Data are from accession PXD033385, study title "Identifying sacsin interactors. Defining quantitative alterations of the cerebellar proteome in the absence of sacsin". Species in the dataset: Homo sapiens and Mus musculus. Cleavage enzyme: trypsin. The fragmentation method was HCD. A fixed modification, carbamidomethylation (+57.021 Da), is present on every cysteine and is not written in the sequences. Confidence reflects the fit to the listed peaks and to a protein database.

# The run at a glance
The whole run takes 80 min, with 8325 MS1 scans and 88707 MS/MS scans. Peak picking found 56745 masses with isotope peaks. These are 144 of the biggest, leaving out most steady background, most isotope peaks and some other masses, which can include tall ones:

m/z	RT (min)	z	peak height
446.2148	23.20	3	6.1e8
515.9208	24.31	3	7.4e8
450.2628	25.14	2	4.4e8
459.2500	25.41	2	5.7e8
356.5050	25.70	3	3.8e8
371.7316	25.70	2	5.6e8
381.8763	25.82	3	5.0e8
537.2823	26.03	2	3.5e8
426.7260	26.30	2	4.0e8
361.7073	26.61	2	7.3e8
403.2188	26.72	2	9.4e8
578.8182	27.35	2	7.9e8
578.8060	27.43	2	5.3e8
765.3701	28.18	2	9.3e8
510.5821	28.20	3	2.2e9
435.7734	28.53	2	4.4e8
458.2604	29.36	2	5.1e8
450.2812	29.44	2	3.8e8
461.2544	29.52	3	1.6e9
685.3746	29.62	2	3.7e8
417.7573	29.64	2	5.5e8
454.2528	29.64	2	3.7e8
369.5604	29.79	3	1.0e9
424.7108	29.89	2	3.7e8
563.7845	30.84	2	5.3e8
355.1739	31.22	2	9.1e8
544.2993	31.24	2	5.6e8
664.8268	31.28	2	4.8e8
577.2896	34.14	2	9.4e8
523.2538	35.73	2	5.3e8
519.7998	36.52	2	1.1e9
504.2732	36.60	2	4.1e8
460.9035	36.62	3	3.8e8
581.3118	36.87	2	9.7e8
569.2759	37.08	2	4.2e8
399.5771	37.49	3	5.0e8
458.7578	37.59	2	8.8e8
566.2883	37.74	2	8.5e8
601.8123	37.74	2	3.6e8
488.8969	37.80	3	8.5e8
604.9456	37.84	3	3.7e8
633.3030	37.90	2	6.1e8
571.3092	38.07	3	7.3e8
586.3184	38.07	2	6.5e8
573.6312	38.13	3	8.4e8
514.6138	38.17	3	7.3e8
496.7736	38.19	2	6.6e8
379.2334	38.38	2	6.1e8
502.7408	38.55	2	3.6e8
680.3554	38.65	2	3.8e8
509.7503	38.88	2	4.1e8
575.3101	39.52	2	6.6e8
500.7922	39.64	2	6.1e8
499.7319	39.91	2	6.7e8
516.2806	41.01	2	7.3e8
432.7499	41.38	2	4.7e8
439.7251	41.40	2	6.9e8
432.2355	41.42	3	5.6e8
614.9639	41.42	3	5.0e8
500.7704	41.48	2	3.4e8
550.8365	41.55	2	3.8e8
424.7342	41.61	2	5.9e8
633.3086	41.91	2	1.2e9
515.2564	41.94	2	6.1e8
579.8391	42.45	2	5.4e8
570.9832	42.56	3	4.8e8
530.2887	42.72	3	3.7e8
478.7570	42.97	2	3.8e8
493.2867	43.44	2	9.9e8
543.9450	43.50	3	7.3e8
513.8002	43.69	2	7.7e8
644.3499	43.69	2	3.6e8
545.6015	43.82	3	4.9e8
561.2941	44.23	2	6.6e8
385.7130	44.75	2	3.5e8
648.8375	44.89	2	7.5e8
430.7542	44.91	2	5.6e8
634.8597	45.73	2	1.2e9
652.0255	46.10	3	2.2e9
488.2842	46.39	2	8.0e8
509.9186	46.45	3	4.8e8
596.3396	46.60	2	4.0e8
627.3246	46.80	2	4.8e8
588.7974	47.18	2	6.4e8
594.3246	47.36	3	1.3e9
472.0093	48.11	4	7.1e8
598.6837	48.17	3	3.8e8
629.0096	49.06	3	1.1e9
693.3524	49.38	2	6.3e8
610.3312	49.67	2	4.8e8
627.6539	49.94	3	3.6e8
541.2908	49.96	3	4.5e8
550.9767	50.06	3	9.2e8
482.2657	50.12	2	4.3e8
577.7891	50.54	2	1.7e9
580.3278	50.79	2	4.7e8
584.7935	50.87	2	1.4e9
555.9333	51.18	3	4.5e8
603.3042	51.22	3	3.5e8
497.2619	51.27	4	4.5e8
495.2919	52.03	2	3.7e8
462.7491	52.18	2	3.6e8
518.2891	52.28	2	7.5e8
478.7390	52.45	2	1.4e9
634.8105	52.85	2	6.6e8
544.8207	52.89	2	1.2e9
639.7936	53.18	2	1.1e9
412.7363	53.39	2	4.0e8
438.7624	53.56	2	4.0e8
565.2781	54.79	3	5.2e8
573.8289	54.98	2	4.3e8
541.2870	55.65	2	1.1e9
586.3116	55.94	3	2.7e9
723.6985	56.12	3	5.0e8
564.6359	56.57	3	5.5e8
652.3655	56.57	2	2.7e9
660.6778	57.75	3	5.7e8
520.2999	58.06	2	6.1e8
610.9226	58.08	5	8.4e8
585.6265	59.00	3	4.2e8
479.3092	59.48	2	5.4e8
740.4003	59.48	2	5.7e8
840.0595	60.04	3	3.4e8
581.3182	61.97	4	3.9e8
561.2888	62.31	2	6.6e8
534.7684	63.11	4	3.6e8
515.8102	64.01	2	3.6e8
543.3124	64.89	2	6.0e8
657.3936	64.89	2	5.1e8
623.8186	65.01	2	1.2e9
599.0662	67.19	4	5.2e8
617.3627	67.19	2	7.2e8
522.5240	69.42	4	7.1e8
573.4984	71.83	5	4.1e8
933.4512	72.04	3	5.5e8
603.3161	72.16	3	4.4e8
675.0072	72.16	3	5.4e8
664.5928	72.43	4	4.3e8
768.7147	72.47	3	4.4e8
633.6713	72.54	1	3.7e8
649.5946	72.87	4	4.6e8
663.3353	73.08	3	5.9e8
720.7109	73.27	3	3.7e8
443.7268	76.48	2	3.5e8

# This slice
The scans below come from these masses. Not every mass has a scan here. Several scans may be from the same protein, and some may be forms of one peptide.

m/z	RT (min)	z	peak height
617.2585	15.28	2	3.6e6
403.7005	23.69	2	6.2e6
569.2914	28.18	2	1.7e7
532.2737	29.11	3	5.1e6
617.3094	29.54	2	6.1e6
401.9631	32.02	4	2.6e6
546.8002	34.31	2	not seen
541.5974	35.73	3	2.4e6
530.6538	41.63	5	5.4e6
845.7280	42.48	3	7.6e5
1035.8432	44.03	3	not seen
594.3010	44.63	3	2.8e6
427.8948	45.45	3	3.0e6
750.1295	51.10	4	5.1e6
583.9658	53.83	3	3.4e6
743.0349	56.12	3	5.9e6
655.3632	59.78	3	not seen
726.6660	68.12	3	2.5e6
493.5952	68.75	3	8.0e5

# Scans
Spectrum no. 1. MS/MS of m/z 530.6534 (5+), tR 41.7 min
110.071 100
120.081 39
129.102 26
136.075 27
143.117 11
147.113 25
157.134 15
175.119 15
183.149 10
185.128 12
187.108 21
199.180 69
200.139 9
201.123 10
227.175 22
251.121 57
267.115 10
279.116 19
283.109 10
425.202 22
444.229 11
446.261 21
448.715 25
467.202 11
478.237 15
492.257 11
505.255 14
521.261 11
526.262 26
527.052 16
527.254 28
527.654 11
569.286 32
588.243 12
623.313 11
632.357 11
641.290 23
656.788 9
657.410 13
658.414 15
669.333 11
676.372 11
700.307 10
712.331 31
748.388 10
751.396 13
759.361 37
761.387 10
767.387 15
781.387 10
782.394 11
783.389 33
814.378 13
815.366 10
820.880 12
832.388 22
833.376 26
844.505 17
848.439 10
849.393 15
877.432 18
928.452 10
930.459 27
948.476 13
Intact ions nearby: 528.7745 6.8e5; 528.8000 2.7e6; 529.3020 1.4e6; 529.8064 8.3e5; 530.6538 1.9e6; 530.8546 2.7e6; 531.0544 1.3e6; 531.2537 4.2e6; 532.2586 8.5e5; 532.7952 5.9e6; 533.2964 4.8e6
Possible sequences:
  RGTESLDHLAGLSHYYHADTSYR | almost certain
Protein: Protein piccolo (Pclo, Q9QYX7)
Peak assignments: 175.119 [y(1)] | 526.262 [y(4)] | 641.290 [y(5)] | 712.331 [y(6)] | 849.393 [y(7)] | 425.202 [y(7)++] | 656.788 [y(10)++] | 700.307 [y(11)++] | 467.202 [y(11)+++] | 820.880 [y(14)++] | 877.432 [y(15)++] | 444.229 [b(4)] | 759.361 [b(7)] | 448.715 [b(8)++] | 505.255 [b(9)++] | 569.286 [b(11)++] | 669.333 [b(13)++] | 492.257 [b(14)+++] | 527.052 [parent-H2O^5] | 527.254 [parent-NH3^5] | 157.134 [int LA-CO] | 185.128 [int LA] | 201.123 [int SL] | 110.071 [immonium H] | 136.075 [immonium Y]

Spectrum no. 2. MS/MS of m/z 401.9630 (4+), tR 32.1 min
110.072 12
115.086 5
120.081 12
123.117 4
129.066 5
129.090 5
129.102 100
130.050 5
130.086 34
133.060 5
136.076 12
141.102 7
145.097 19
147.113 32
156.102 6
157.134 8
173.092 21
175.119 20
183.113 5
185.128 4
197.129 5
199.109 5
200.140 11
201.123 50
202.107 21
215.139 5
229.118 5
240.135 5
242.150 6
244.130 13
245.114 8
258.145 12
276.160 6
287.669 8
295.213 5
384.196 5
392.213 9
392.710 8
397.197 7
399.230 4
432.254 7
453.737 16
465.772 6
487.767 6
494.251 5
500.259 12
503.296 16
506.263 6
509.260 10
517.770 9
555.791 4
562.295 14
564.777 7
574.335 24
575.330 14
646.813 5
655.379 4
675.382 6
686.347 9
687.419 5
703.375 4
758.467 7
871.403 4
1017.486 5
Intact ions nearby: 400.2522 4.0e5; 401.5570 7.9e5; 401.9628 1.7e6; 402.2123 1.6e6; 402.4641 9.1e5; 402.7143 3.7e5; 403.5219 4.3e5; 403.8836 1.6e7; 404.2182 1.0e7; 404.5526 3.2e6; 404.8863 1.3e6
Possible sequences:
  AKLEEQLRETMEK | almost certain
Protein: GrpE protein homolog 1, mitochondrial (Grpel1, Q99LP6)
Peak assignments: 147.113 [y(1)] | 276.160 [y(2)] | 397.197 [y(6)++] | 453.737 [y(7)++] | 517.770 [y(8)++] | 646.813 [y(10)++] | 200.140 [b(2)] | 129.102 [y(1)-H2O] | 130.086 [y(1)-NH3] | 258.145 [y(2)-H2O] | 509.260 [y(8)-NH3++] | 183.113 [b(2)-NH3] | 295.213 [b(3)-H2O]

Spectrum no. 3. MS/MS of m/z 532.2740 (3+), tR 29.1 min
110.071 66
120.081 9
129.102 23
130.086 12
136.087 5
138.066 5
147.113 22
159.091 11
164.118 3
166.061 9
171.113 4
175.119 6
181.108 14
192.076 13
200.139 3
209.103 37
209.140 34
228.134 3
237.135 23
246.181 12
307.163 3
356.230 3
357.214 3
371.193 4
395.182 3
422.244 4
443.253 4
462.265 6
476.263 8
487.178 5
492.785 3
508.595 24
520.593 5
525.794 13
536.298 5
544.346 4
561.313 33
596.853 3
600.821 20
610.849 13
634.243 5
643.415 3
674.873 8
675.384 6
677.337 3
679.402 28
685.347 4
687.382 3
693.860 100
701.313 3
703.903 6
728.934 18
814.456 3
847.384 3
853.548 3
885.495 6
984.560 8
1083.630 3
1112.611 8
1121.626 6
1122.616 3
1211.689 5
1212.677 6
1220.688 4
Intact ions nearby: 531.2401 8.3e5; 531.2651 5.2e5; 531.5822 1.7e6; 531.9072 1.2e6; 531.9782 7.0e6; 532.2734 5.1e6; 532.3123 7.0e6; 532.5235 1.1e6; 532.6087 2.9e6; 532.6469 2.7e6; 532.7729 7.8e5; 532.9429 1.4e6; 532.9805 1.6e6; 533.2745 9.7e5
Possible sequences:
  AHWEVERAELQAR | almost certain
Protein: Striatin-3 (Strn3, Q9ERG2)
Peak assignments: 175.119 [y(1)] | 687.382 [y(6)] | 422.244 [y(7)++] | 536.298 [y(9)++] | 600.821 [y(10)++] | 693.860 [y(11)++] | 508.595 [y(12)+++] | 209.103 [b(2)] | 395.182 [b(3)] | 685.347 [y(11)-NH3++] | 181.108 [a(2)] | 371.193 [int ELQ] | 110.071 [immonium H] | 159.091 [immonium W]

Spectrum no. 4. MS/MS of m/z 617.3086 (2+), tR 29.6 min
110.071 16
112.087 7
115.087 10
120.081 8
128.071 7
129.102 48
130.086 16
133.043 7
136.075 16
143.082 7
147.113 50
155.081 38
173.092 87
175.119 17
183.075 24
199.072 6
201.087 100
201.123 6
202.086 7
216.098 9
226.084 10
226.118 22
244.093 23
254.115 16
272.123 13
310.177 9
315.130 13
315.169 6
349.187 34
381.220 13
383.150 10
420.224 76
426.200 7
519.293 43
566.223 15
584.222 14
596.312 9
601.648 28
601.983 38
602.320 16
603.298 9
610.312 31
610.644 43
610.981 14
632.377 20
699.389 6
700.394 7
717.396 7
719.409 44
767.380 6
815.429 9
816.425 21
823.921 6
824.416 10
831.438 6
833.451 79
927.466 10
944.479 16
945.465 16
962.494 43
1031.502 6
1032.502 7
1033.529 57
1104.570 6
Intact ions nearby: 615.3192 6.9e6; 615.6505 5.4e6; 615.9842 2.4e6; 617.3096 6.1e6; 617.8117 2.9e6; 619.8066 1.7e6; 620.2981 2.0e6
Possible sequences:
  EAAERAM[Oxidation]RQR | almost certain
Protein: DNA replication licensing factor MCM2 (MCM2, P49736, Homo sapiens)
Peak assignments: 175.119 [y(1)] | 833.451 [y(6)] | 962.494 [y(7)] | 1033.529 [y(8)] | 1104.570 [y(9)] | 201.087 [b(2)] | 272.123 [b(3)] | 816.425 [y(6)-NH3] | 944.479 [y(7)-H2O] | 945.465 [y(7)-NH3] | 183.075 [b(2)-H2O] | 254.115 [b(3)-H2O] | 383.150 [b(4)-H2O] | 173.092 [a(2)] | 112.087 [immonium R-NH3]

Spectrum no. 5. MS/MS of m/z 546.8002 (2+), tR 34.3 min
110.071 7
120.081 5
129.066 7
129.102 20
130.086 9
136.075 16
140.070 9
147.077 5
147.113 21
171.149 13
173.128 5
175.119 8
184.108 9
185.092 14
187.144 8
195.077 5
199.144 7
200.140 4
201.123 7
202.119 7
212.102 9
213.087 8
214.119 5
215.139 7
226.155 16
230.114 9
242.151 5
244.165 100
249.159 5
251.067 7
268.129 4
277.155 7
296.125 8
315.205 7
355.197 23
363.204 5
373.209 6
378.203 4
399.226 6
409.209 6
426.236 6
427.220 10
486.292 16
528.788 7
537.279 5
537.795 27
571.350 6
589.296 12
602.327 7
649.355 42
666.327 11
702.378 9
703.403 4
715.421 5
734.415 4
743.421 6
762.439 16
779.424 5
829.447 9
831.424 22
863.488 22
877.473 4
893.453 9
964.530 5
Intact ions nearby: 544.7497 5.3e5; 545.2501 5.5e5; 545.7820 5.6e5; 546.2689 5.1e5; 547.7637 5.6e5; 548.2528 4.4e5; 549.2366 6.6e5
Possible sequences:
  QTTLYLEPK | almost certain
Protein: Protein piccolo (Pclo, Q9QYX7)
Peak assignments: 147.113 [y(1)] | 244.165 [y(2)] | 373.209 [y(3)] | 486.292 [y(4)] | 649.355 [y(5)] | 762.439 [y(6)] | 863.488 [y(7)] | 964.530 [y(8)] | 230.114 [b(2)] | 129.102 [y(1)-H2O] | 130.086 [y(1)-NH3] | 226.155 [y(2)-H2O] | 355.197 [y(3)-H2O] | 212.102 [b(2)-H2O] | 213.087 [b(2)-NH3] | 426.236 [b(4)-H2O] | 427.220 [b(4)-NH3] | 589.296 [b(5)-H2O] | 702.378 [b(6)-H2O] | 831.424 [b(7)-H2O] | 202.119 [a(2)] | 537.795 [parent-H2O++] | 187.144 [int TL-CO] | 215.139 [int TL] | 249.159 [int LY-CO] | 277.155 [int LY] | 378.203 [int TLY] | 136.075 [immonium Y]

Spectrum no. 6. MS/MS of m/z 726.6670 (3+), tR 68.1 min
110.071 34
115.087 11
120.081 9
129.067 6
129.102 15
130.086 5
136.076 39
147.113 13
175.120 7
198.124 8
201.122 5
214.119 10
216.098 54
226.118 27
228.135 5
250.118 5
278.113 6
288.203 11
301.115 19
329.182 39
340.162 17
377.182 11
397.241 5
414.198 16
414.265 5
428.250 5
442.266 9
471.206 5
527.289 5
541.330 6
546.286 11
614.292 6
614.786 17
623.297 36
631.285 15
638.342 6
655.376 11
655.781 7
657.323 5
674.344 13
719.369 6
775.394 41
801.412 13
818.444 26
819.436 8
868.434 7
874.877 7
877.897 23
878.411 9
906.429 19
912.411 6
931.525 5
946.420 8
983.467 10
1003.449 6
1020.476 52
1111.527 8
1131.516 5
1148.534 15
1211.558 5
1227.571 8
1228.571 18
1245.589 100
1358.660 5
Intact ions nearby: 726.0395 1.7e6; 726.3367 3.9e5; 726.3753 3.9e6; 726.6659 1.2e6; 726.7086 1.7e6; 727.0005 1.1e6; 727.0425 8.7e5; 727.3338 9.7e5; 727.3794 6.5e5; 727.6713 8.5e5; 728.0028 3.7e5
Possible sequences:
  [Acetyl]-MIHGFQSSHQDFSFGPWK | highly likely
Protein: TIP41-like protein (Tiprl, Q8BH58)
Peak assignments: 147.113 [y(1)] | 868.434 [y(7)] | 983.467 [y(8)] | 1111.527 [y(9)] | 877.897 [y(15)++] | 946.420 [y(16)++] | 631.285 [y(16)+++] | 655.781 [b(11)++] | 874.877 [b(15)++] | 129.102 [y(1)-H2O] | 130.086 [y(1)-NH3] | 912.411 [b(8)-H2O] | 110.071 [immonium H] | 120.081 [immonium F]
Probable co-eluting peptide: TNLIVNYLPQNMTQEELR [z=3] - 175.120 [y(1)] | 216.098 [b(2)] | 288.203 [y(2)] | 329.182 [b(3)] | 442.266 [b(4)] | 541.330 [b(5)] | 546.286 [y(4)] | 655.376 [b(6)] | 674.344 [y(5)] | 775.394 [y(6)] | 818.444 [b(7)] | 906.429 [y(7)] | 931.525 [b(8)] | 1020.476 [y(8)] | 1148.534 [y(9)] | 1245.589 [y(10)]

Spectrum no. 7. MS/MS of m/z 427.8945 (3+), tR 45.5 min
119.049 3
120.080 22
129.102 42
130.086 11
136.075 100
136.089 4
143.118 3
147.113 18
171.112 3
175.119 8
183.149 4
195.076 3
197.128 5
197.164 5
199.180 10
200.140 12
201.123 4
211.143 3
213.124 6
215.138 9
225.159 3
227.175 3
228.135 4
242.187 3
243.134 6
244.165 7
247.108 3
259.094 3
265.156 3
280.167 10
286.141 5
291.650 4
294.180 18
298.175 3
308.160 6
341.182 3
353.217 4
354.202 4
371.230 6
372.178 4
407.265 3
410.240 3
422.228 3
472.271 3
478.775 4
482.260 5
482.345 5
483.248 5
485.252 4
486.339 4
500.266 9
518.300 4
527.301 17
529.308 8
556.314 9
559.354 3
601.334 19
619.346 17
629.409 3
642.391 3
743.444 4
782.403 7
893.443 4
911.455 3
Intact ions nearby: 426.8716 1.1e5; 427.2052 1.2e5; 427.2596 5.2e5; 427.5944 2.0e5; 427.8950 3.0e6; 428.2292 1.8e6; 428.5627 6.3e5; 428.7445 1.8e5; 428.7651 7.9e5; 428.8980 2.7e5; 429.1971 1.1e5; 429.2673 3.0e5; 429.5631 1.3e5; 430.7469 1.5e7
Possible sequences:
  KLEEYET[Dehydrated]LFK | more likely than not
  KLEEYE[Dehydrated]TLFK | less likely
Positional isomers that this scan does not fully resolve.
Protein: Disabled homolog 2-interacting protein (Dab2ip, Q3UHC7)
Peak assignments for the first candidate: 147.113 [y(1)] | 294.180 [y(2)] | 407.265 [y(3)] | 619.346 [y(5)] | 782.403 [y(6)] | 911.455 [y(7)] | 242.187 [b(2)] | 371.230 [b(3)] | 500.266 [b(4)] | 129.102 [y(1)-H2O] | 130.086 [y(1)-NH3] | 601.334 [y(5)-H2O] | 893.443 [y(7)-H2O] | 225.159 [b(2)-NH3] | 353.217 [b(3)-H2O] | 354.202 [b(3)-NH3] | 482.260 [b(4)-H2O] | 483.248 [b(4)-NH3] | 197.128 [int T[Dehydrated]L] | 215.138 [int LE-CO] | 243.134 [int LE] | 259.094 [int EE] | 372.178 [int LEE] | 120.080 [immonium F] | 136.075 [immonium Y]

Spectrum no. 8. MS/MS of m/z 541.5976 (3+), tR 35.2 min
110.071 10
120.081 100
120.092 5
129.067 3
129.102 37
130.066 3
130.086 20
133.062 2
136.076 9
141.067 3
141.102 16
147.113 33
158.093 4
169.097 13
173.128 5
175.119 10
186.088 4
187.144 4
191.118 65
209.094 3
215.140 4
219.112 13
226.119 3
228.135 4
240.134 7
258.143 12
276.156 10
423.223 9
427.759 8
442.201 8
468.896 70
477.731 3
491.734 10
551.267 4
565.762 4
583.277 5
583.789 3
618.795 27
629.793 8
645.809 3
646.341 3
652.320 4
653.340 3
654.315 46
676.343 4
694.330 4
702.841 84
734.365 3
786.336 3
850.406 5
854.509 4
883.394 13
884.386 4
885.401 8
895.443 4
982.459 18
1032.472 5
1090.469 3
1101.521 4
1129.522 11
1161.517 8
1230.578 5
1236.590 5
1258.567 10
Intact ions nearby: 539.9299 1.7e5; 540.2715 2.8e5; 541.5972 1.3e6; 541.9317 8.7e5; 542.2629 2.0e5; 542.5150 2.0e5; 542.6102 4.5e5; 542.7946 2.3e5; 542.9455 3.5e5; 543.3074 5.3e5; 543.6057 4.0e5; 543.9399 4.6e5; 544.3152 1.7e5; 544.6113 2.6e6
Possible sequences:
  AFPAANERDEVFEK | almost certain
Protein: Protein piccolo (Pclo, Q9QYX7)
Peak assignments: 147.113 [y(1)] | 276.156 [y(2)] | 423.223 [y(3)] | 583.277 [y(9)++] | 1236.590 [y(10)] | 618.795 [y(10)++] | 654.315 [y(11)++] | 702.841 [y(12)++] | 468.896 [y(12)+++] | 219.112 [b(2)] | 129.102 [y(1)-H2O] | 130.086 [y(1)-NH3] | 258.143 [y(2)-H2O] | 130.066 [y(2)-NH3++] | 694.330 [y(12)-NH3++] | 191.118 [a(2)] | 141.102 [int PA-CO] | 158.093 [int AN-CO] | 169.097 [int PA] | 186.088 [int AN] | 240.134 [int PAA] | 120.081 [immonium F]

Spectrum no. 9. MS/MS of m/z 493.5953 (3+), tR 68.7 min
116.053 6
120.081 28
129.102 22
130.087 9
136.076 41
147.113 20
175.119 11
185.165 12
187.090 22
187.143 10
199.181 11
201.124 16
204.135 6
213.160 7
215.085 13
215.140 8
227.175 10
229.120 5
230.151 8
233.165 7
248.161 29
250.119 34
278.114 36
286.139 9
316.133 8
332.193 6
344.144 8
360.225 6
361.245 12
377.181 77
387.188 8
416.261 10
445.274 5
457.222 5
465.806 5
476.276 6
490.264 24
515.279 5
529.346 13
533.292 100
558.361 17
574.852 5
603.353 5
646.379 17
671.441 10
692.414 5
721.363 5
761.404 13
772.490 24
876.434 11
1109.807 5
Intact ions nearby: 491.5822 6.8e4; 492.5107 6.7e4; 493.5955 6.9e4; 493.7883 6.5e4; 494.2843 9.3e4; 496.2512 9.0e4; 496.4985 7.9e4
Possible sequences:
  NYVLIDDIGDITK | almost certain
Protein: Protein piccolo (Pclo, Q9QYX7)
Peak assignments: 147.113 [y(1)] | 248.161 [y(2)] | 361.245 [y(3)] | 476.276 [y(4)] | 533.292 [y(5)] | 646.379 [y(6)] | 761.404 [y(7)] | 876.434 [y(8)] | 278.114 [b(2)] | 377.181 [b(3)] | 490.264 [b(4)] | 603.353 [b(5)] | 129.102 [y(1)-H2O] | 130.087 [y(1)-NH3] | 230.151 [y(2)-H2O] | 515.279 [y(5)-H2O] | 250.119 [a(2)] | 185.165 [int VL-CO] | 187.143 [int IT-CO] | 199.181 [int LI-CO] | 201.124 [int ID-CO] | 213.160 [int VL] | 215.140 [int IT] | 227.175 [int LI] | 229.120 [int ID] | 286.139 [int DIG] | 344.144 [int IDD] | 387.188 [int GDIT] | 136.076 [immonium Y]

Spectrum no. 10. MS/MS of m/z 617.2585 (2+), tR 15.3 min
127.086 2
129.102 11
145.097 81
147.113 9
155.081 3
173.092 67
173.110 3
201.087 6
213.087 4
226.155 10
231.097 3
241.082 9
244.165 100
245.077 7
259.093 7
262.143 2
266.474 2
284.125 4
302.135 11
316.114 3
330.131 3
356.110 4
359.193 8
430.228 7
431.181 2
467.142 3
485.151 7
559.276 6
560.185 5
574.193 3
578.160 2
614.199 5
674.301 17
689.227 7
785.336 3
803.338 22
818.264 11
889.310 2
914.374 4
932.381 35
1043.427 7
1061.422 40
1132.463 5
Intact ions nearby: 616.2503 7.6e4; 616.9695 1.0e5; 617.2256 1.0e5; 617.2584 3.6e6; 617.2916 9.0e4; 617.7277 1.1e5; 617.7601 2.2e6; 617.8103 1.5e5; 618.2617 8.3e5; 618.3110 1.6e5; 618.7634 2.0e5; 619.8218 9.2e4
Possible sequences:
  TAEEEDEADPK | almost certain
Protein: Ptms protein (Ptms, Q66JR8)
Peak assignments: 147.113 [y(1)] | 244.165 [y(2)] | 359.193 [y(3)] | 430.228 [y(4)] | 559.276 [y(5)] | 674.301 [y(6)] | 803.338 [y(7)] | 932.381 [y(8)] | 1061.422 [y(9)] | 1132.463 [y(10)] | 173.092 [b(2)] | 302.135 [b(3)] | 431.181 [b(4)] | 129.102 [y(1)-H2O] | 226.155 [y(2)-H2O] | 785.336 [y(7)-H2O] | 914.374 [y(8)-H2O] | 1043.427 [y(9)-H2O] | 155.081 [b(2)-H2O] | 284.125 [b(3)-H2O] | 145.097 [a(2)] | 201.087 [int AE] | 213.087 [int DP] | 231.097 [int EE-CO] | 241.082 [int EE-H2O] | 245.077 [int ED] | 259.093 [int EE] | 316.114 [int DEA] | 330.131 [int AEE]

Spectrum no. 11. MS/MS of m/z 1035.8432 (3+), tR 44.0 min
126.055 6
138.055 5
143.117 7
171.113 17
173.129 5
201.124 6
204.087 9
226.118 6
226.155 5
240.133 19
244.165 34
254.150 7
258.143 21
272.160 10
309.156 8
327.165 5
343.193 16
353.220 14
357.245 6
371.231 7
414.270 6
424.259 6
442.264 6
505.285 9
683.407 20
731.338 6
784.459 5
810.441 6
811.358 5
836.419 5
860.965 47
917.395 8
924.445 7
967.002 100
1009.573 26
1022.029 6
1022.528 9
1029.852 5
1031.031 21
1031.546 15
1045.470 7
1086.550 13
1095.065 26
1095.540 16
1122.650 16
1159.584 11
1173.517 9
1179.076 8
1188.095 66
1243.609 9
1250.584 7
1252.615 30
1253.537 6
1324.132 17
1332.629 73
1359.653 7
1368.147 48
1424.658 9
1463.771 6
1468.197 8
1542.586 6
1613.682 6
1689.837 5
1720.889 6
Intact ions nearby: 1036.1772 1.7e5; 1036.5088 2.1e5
Possible sequences:
  VASLACEGEQQPDTRPEDLPGATPQTLPK | almost certain
Protein: Protein piccolo (Pclo, Q9QYX7)
Peak assignments: 244.165 [y(2)] | 357.245 [y(3)] | 683.407 [y(6)] | 784.459 [y(7)] | 1009.573 [y(10)] | 505.285 [y(10)++] | 1122.650 [y(11)] | 1463.771 [y(14)] | 810.441 [y(15)++] | 860.965 [y(16)++] | 967.002 [y(18)++] | 1031.031 [y(19)++] | 1095.065 [y(20)++] | 1159.584 [y(21)++] | 1188.095 [y(22)++] | 1252.615 [y(23)++] | 1332.629 [y(24)++] | 1368.147 [y(25)++] | 1468.197 [y(27)++] | 171.113 [b(2)] | 258.143 [b(3)] | 371.231 [b(4)] | 442.264 [b(5)] | 731.338 [b(7)] | 917.395 [b(9)] | 1045.470 [b(10)] | 1173.517 [b(11)] | 226.155 [y(2)-H2O] | 1022.029 [y(19)-H2O++] | 1022.528 [y(19)-NH3++] | 1086.550 [y(20)-NH3++] | 1179.076 [y(22)-H2O++] | 1243.609 [y(23)-H2O++] | 240.133 [b(3)-H2O] | 353.220 [b(4)-H2O] | 424.259 [b(5)-H2O] | 1253.537 [b(12)-NH3] | 143.117 [a(2)] | 414.270 [a(5)] | 173.129 [int SL-CO] | 201.124 [int SL] | 226.118 [int QP] | 254.150 [int ASL-H2O] | 272.160 [int ASL] | 309.156 [int TPQ-H2O] | 327.165 [int TPQ]

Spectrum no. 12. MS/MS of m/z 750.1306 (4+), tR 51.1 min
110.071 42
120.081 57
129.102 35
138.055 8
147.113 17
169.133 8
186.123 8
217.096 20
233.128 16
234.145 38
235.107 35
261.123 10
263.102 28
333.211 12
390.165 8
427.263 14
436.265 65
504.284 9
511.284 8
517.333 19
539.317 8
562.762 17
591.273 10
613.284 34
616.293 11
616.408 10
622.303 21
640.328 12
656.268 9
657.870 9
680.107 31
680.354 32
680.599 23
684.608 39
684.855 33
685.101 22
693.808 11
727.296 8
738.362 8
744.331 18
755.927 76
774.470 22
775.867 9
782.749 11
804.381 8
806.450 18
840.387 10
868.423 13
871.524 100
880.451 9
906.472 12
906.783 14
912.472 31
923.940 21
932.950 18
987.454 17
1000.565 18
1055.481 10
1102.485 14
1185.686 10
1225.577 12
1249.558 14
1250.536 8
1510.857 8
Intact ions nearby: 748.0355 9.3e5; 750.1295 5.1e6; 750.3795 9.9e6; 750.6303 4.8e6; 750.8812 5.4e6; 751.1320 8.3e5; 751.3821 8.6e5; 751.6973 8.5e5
Possible sequences:
  FDPYEHEALFHTPVEGKEPGTVALVSK | almost certain
Protein: GrpE protein homolog 1, mitochondrial (Grpel1, Q99LP6)
Peak assignments: 147.113 [y(1)] | 234.145 [y(2)] | 333.211 [y(3)] | 517.333 [y(5)] | 616.408 [y(6)] | 774.470 [y(8)] | 871.524 [y(9)] | 436.265 [y(9)++] | 1000.565 [y(10)] | 1185.686 [y(12)] | 657.870 [y(13)++] | 1510.857 [y(15)] | 755.927 [y(15)++] | 504.284 [y(15)+++] | 806.450 [y(16)++] | 782.749 [y(22)+++] | 912.472 [y(25)+++] | 684.608 [y(25)++++] | 263.102 [b(2)] | 1102.485 [b(9)] | 1249.558 [b(10)] | 693.808 [b(11)++] | 744.331 [b(12)++] | 129.102 [y(1)-H2O] | 427.263 [y(9)-H2O++] | 1055.481 [b(18)-NH3++] | 235.107 [a(2)] | 186.123 [int GK] | 233.128 [int PY-CO] | 261.123 [int PY] | 390.165 [int PYE] | 511.284 [int PVEGK] | 539.317 [int PGTVAL] | 640.328 [int PVEGKE] | 656.268 [int PYEHE] | 110.071 [immonium H] | 120.081 [immonium F] | 684.855 [y(25)++++ M+1] | 685.101 [y(25)++++ M+2]

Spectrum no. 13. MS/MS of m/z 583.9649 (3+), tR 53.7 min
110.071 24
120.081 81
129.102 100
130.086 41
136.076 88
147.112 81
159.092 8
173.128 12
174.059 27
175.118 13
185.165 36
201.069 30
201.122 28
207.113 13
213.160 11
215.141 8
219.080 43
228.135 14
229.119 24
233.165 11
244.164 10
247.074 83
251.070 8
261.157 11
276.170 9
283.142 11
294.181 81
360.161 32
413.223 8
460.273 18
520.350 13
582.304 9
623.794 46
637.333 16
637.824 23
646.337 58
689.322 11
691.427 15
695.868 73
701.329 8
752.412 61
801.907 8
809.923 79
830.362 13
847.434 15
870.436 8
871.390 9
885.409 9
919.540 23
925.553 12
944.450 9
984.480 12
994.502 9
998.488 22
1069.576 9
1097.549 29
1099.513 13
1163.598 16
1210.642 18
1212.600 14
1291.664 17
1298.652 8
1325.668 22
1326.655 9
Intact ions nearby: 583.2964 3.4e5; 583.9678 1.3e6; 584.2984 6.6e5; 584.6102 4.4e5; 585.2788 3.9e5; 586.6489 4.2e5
Possible sequences:
  MDLVQEDQRDLIFK | almost certain
Protein: Ras-related GTP-binding protein A (Rraga, Q80X95) (or a close relative)
Peak assignments: 147.112 [y(1)] | 294.181 [y(2)] | 520.350 [y(4)] | 919.540 [y(7)] | 460.273 [y(7)++] | 1163.598 [y(9)] | 582.304 [y(9)++] | 1291.664 [y(10)] | 646.337 [y(10)++] | 695.868 [y(11)++] | 752.412 [y(12)++] | 809.923 [y(13)++] | 247.074 [b(2)] | 360.161 [b(3)] | 129.102 [y(1)-H2O] | 130.086 [y(1)-NH3] | 276.170 [y(2)-H2O] | 637.333 [y(10)-H2O++] | 637.824 [y(10)-NH3++] | 219.080 [a(2)] | 185.165 [int LV-CO] | 201.122 [int DL-CO] | 213.160 [int LV] | 228.135 [int VQ] | 229.119 [int DL] | 120.081 [immonium F]

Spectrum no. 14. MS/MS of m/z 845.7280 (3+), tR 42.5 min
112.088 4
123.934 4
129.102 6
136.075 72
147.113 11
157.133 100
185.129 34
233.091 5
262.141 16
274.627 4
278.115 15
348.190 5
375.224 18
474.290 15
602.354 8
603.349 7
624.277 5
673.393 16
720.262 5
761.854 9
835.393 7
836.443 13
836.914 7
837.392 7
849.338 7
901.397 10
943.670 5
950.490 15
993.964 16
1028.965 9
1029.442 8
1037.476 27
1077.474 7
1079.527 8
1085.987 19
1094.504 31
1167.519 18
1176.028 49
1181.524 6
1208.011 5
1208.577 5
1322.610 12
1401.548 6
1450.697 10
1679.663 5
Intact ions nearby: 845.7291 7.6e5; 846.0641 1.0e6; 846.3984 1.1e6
Possible sequences:
  AIYNSGQDHVQNEENYAQVLDK | almost certain
Protein: Arf-GAP with SH3 domain, ANK repeat and PH domain-containing protein 1 (Asap1, Q9QWY8)
Peak assignments: 147.113 [y(1)] | 262.141 [y(2)] | 375.224 [y(3)] | 474.290 [y(4)] | 602.354 [y(5)] | 673.393 [y(6)] | 836.443 [y(7)] | 950.490 [y(8)] | 1079.527 [y(9)] | 1208.577 [y(10)] | 1322.610 [y(11)] | 1450.697 [y(12)] | 993.964 [y(17)++] | 1037.476 [y(18)++] | 1094.504 [y(19)++] | 1176.028 [y(20)++] | 185.129 [b(2)] | 348.190 [b(3)] | 129.102 [y(1)-H2O] | 835.393 [y(14)-NH3++] | 1028.965 [y(18)-NH3++] | 1085.987 [y(19)-NH3++] | 1167.519 [y(20)-NH3++] | 157.133 [a(2)] | 278.115 [int YN] | 136.075 [immonium Y]

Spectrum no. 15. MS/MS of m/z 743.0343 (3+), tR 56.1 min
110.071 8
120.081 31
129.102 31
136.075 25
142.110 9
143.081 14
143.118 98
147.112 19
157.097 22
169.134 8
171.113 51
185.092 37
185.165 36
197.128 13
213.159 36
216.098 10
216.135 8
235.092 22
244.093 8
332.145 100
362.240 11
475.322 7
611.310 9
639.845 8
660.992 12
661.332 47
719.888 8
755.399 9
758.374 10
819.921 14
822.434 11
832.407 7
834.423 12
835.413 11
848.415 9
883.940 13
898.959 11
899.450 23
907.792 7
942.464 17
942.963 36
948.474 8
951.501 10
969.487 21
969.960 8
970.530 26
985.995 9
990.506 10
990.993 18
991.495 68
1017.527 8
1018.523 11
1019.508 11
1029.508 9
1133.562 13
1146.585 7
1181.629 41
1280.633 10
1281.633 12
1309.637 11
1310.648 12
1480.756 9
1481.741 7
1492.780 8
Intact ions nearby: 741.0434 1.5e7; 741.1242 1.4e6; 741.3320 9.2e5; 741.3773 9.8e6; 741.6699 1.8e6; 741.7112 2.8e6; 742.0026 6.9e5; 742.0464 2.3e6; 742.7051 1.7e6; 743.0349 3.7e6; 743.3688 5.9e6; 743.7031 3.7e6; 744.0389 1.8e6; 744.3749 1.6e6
Possible sequences:
  LVFPERIDPNPVDSQSTPSE | highly likely
Protein: TIP41-like protein (Tiprl, Q8BH58)
Peak assignments: 235.092 [y(2)] | 332.145 [y(3)] | 213.159 [b(2)] | 970.530 [b(8)] | 1181.629 [b(10)] | 639.845 [b(11)++] | 1492.780 [b(13)] | 948.474 [b(17)++] | 185.165 [a(2)] | 611.310 [int PERID] | 120.081 [immonium F]

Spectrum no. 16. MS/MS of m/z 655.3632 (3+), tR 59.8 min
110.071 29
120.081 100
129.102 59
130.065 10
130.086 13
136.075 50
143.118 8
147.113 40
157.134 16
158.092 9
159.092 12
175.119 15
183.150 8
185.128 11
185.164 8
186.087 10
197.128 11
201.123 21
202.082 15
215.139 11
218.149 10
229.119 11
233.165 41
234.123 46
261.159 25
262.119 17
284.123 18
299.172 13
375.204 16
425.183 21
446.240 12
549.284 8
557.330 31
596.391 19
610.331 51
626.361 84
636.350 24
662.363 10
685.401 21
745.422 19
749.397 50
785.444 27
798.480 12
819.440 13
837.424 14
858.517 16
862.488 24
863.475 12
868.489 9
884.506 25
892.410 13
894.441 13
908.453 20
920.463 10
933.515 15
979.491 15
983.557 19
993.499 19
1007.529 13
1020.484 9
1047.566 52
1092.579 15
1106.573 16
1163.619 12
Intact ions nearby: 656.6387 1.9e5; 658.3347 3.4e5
Possible sequences:
  EVPRAPEDVILALEERK | highly likely
Protein: RNA N(6)-adenosine-methyltransferase METTL16 (Mettl16, Q9CQG2)
Peak assignments: 147.113 [y(1)] | 745.422 [y(6)] | 858.517 [y(7)] | 868.489 [y(15)++] | 229.119 [b(2)] | 894.441 [b(8)] | 993.499 [b(9)] | 1106.573 [b(10)] | 610.331 [b(11)++] | 129.102 [y(1)-H2O] | 130.086 [y(1)-NH3] | 201.123 [a(2)]

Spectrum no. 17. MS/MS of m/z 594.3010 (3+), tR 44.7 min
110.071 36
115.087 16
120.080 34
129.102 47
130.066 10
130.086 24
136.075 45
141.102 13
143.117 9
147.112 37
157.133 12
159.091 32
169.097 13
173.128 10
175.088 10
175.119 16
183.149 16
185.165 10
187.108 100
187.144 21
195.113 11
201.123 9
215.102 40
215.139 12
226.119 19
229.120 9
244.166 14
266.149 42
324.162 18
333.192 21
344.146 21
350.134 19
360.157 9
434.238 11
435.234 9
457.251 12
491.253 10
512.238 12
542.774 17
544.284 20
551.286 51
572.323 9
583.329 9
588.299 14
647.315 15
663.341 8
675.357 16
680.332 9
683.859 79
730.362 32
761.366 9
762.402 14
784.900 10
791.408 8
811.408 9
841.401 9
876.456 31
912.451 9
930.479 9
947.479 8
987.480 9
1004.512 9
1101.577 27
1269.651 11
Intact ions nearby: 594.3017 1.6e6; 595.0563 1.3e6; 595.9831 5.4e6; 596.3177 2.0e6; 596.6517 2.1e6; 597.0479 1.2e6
Possible sequences:
  DVEAPPAPQNSQLTWK | almost certain
Protein: Striatin-3 (Strn3, Q9ERG2)
Peak assignments: 147.112 [y(1)] | 333.192 [y(2)] | 434.238 [y(3)] | 762.402 [y(6)] | 876.456 [y(7)] | 1004.512 [y(8)] | 1101.577 [y(9)] | 551.286 [y(9)++] | 1269.651 [y(11)] | 683.859 [y(12)++] | 215.102 [b(2)] | 344.146 [b(3)] | 512.238 [b(5)] | 680.332 [b(7)] | 129.102 [y(1)-H2O] | 130.086 [y(1)-NH3] | 987.480 [y(8)-NH3] | 542.774 [y(9)-NH3++] | 675.357 [y(12)-NH3++] | 187.108 [a(2)] | 588.299 [parent-H2O+++] | 141.102 [int AP-CO] | 169.097 [int AP] | 187.144 [int LT-CO] | 195.113 [int PP] | 201.123 [int VE-CO] | 215.139 [int LT] | 226.119 [int PQ] | 229.120 [int VE] | 266.149 [int APP] | 159.091 [immonium W]
Probable co-eluting peptide: NQYDNDVTVWSPQGR [z=3] - 175.119 [y(1)] | 457.251 [y(4)] | 544.284 [y(5)] | 730.362 [y(6)] | 930.479 [y(8)]

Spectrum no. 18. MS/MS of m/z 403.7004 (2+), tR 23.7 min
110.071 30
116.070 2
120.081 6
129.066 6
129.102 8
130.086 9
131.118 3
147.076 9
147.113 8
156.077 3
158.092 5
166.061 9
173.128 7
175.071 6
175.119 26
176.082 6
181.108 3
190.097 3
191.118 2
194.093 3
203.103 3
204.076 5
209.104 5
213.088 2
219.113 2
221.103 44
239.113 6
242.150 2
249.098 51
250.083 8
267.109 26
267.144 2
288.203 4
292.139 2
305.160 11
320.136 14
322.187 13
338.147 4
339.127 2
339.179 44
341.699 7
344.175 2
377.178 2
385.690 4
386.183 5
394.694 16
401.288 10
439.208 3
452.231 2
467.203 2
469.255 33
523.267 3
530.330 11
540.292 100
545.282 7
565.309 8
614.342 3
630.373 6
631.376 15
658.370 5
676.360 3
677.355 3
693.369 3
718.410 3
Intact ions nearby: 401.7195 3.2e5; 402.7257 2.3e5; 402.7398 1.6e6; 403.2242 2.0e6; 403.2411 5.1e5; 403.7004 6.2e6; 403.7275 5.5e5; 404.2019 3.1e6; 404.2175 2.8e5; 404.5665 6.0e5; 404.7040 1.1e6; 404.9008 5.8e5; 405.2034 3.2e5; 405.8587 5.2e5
Possible sequences:
  EHAKQHG | more likely than not
Protein: Arf-GAP with SH3 domain, ANK repeat and PH domain-containing protein 1 (Asap1, Q9QWY8), if the peptide is right
Peak assignments: 469.255 [y(4)] | 540.292 [y(5)] | 677.355 [y(6)] | 339.179 [y(6)++] | 267.109 [b(2)] | 338.147 [b(3)] | 452.231 [y(4)-NH3] | 523.267 [y(5)-NH3] | 249.098 [b(2)-H2O] | 320.136 [b(3)-H2O] | 239.113 [a(2)] | 394.694 [parent-H2O++] | 181.108 [int HA-CO] | 209.104 [int HA] | 110.071 [immonium H]

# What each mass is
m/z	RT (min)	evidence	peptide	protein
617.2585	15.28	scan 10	TAEEEDEADPK	Ptms
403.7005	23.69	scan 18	EHAKQHG (uncertain)	Asap1, if the peptide is right
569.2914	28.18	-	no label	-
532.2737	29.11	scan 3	AHWEVERAELQAR	Strn3
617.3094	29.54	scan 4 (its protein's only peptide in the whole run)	EAAERAM[Oxidation]RQR	MCM2 (rests on one peptide)
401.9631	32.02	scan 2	AKLEEQLRETMEK	Grpel1
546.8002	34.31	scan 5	QTTLYLEPK	Pclo
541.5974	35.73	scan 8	AFPAANERDEVFEK	Pclo
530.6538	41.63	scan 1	RGTESLDHLAGLSHYYHADTSYR	Pclo
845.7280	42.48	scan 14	AIYNSGQDHVQNEENYAQVLDK	Asap1
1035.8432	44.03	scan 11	VASLACEGEQQPDTRPEDLPGATPQTLPK	Pclo
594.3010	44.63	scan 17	DVEAPPAPQNSQLTWK	Strn3
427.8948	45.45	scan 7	KLEEYET[Dehydrated]LFK (site uncertain)	Dab2ip
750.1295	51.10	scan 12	FDPYEHEALFHTPVEGKEPGTVALVSK	Grpel1
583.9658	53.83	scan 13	MDLVQEDQRDLIFK	Rraga (or a close relative)
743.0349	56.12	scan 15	LVFPERIDPNPVDSQSTPSE	Tiprl
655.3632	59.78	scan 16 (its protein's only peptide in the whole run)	EVPRAPEDVILALEERK	Mettl16 (rests on one peptide)
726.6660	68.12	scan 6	[Acetyl]-MIHGFQSSHQDFSFGPWK	Tiprl
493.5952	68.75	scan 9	NYVLIDDIGDITK	Pclo

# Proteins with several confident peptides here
- Scans 1, 5, 8, 9 and 11: 5 peptides of Protein piccolo (Pclo, Q9QYX7). These scans cover residues 1217-1245, 1865-1878, 3893-3901, 3973-3985 and 4062-4084 of its 5068 residues.
- Scans 2 and 12: 2 peptides of GrpE protein homolog 1, mitochondrial (Grpel1, Q99LP6). These scans cover residues 65-77 and 170-196 of its 217 residues.
- Scans 3 and 17: 2 peptides of Striatin-3 (Strn3, Q9ERG2). These scans cover residues 84-96 and 158-173 of its 796 residues.
- Scans 6 and 15: 2 peptides of TIP41-like protein (Tiprl, Q8BH58). These scans cover residues 2-19 and 252-271 of its 271 residues.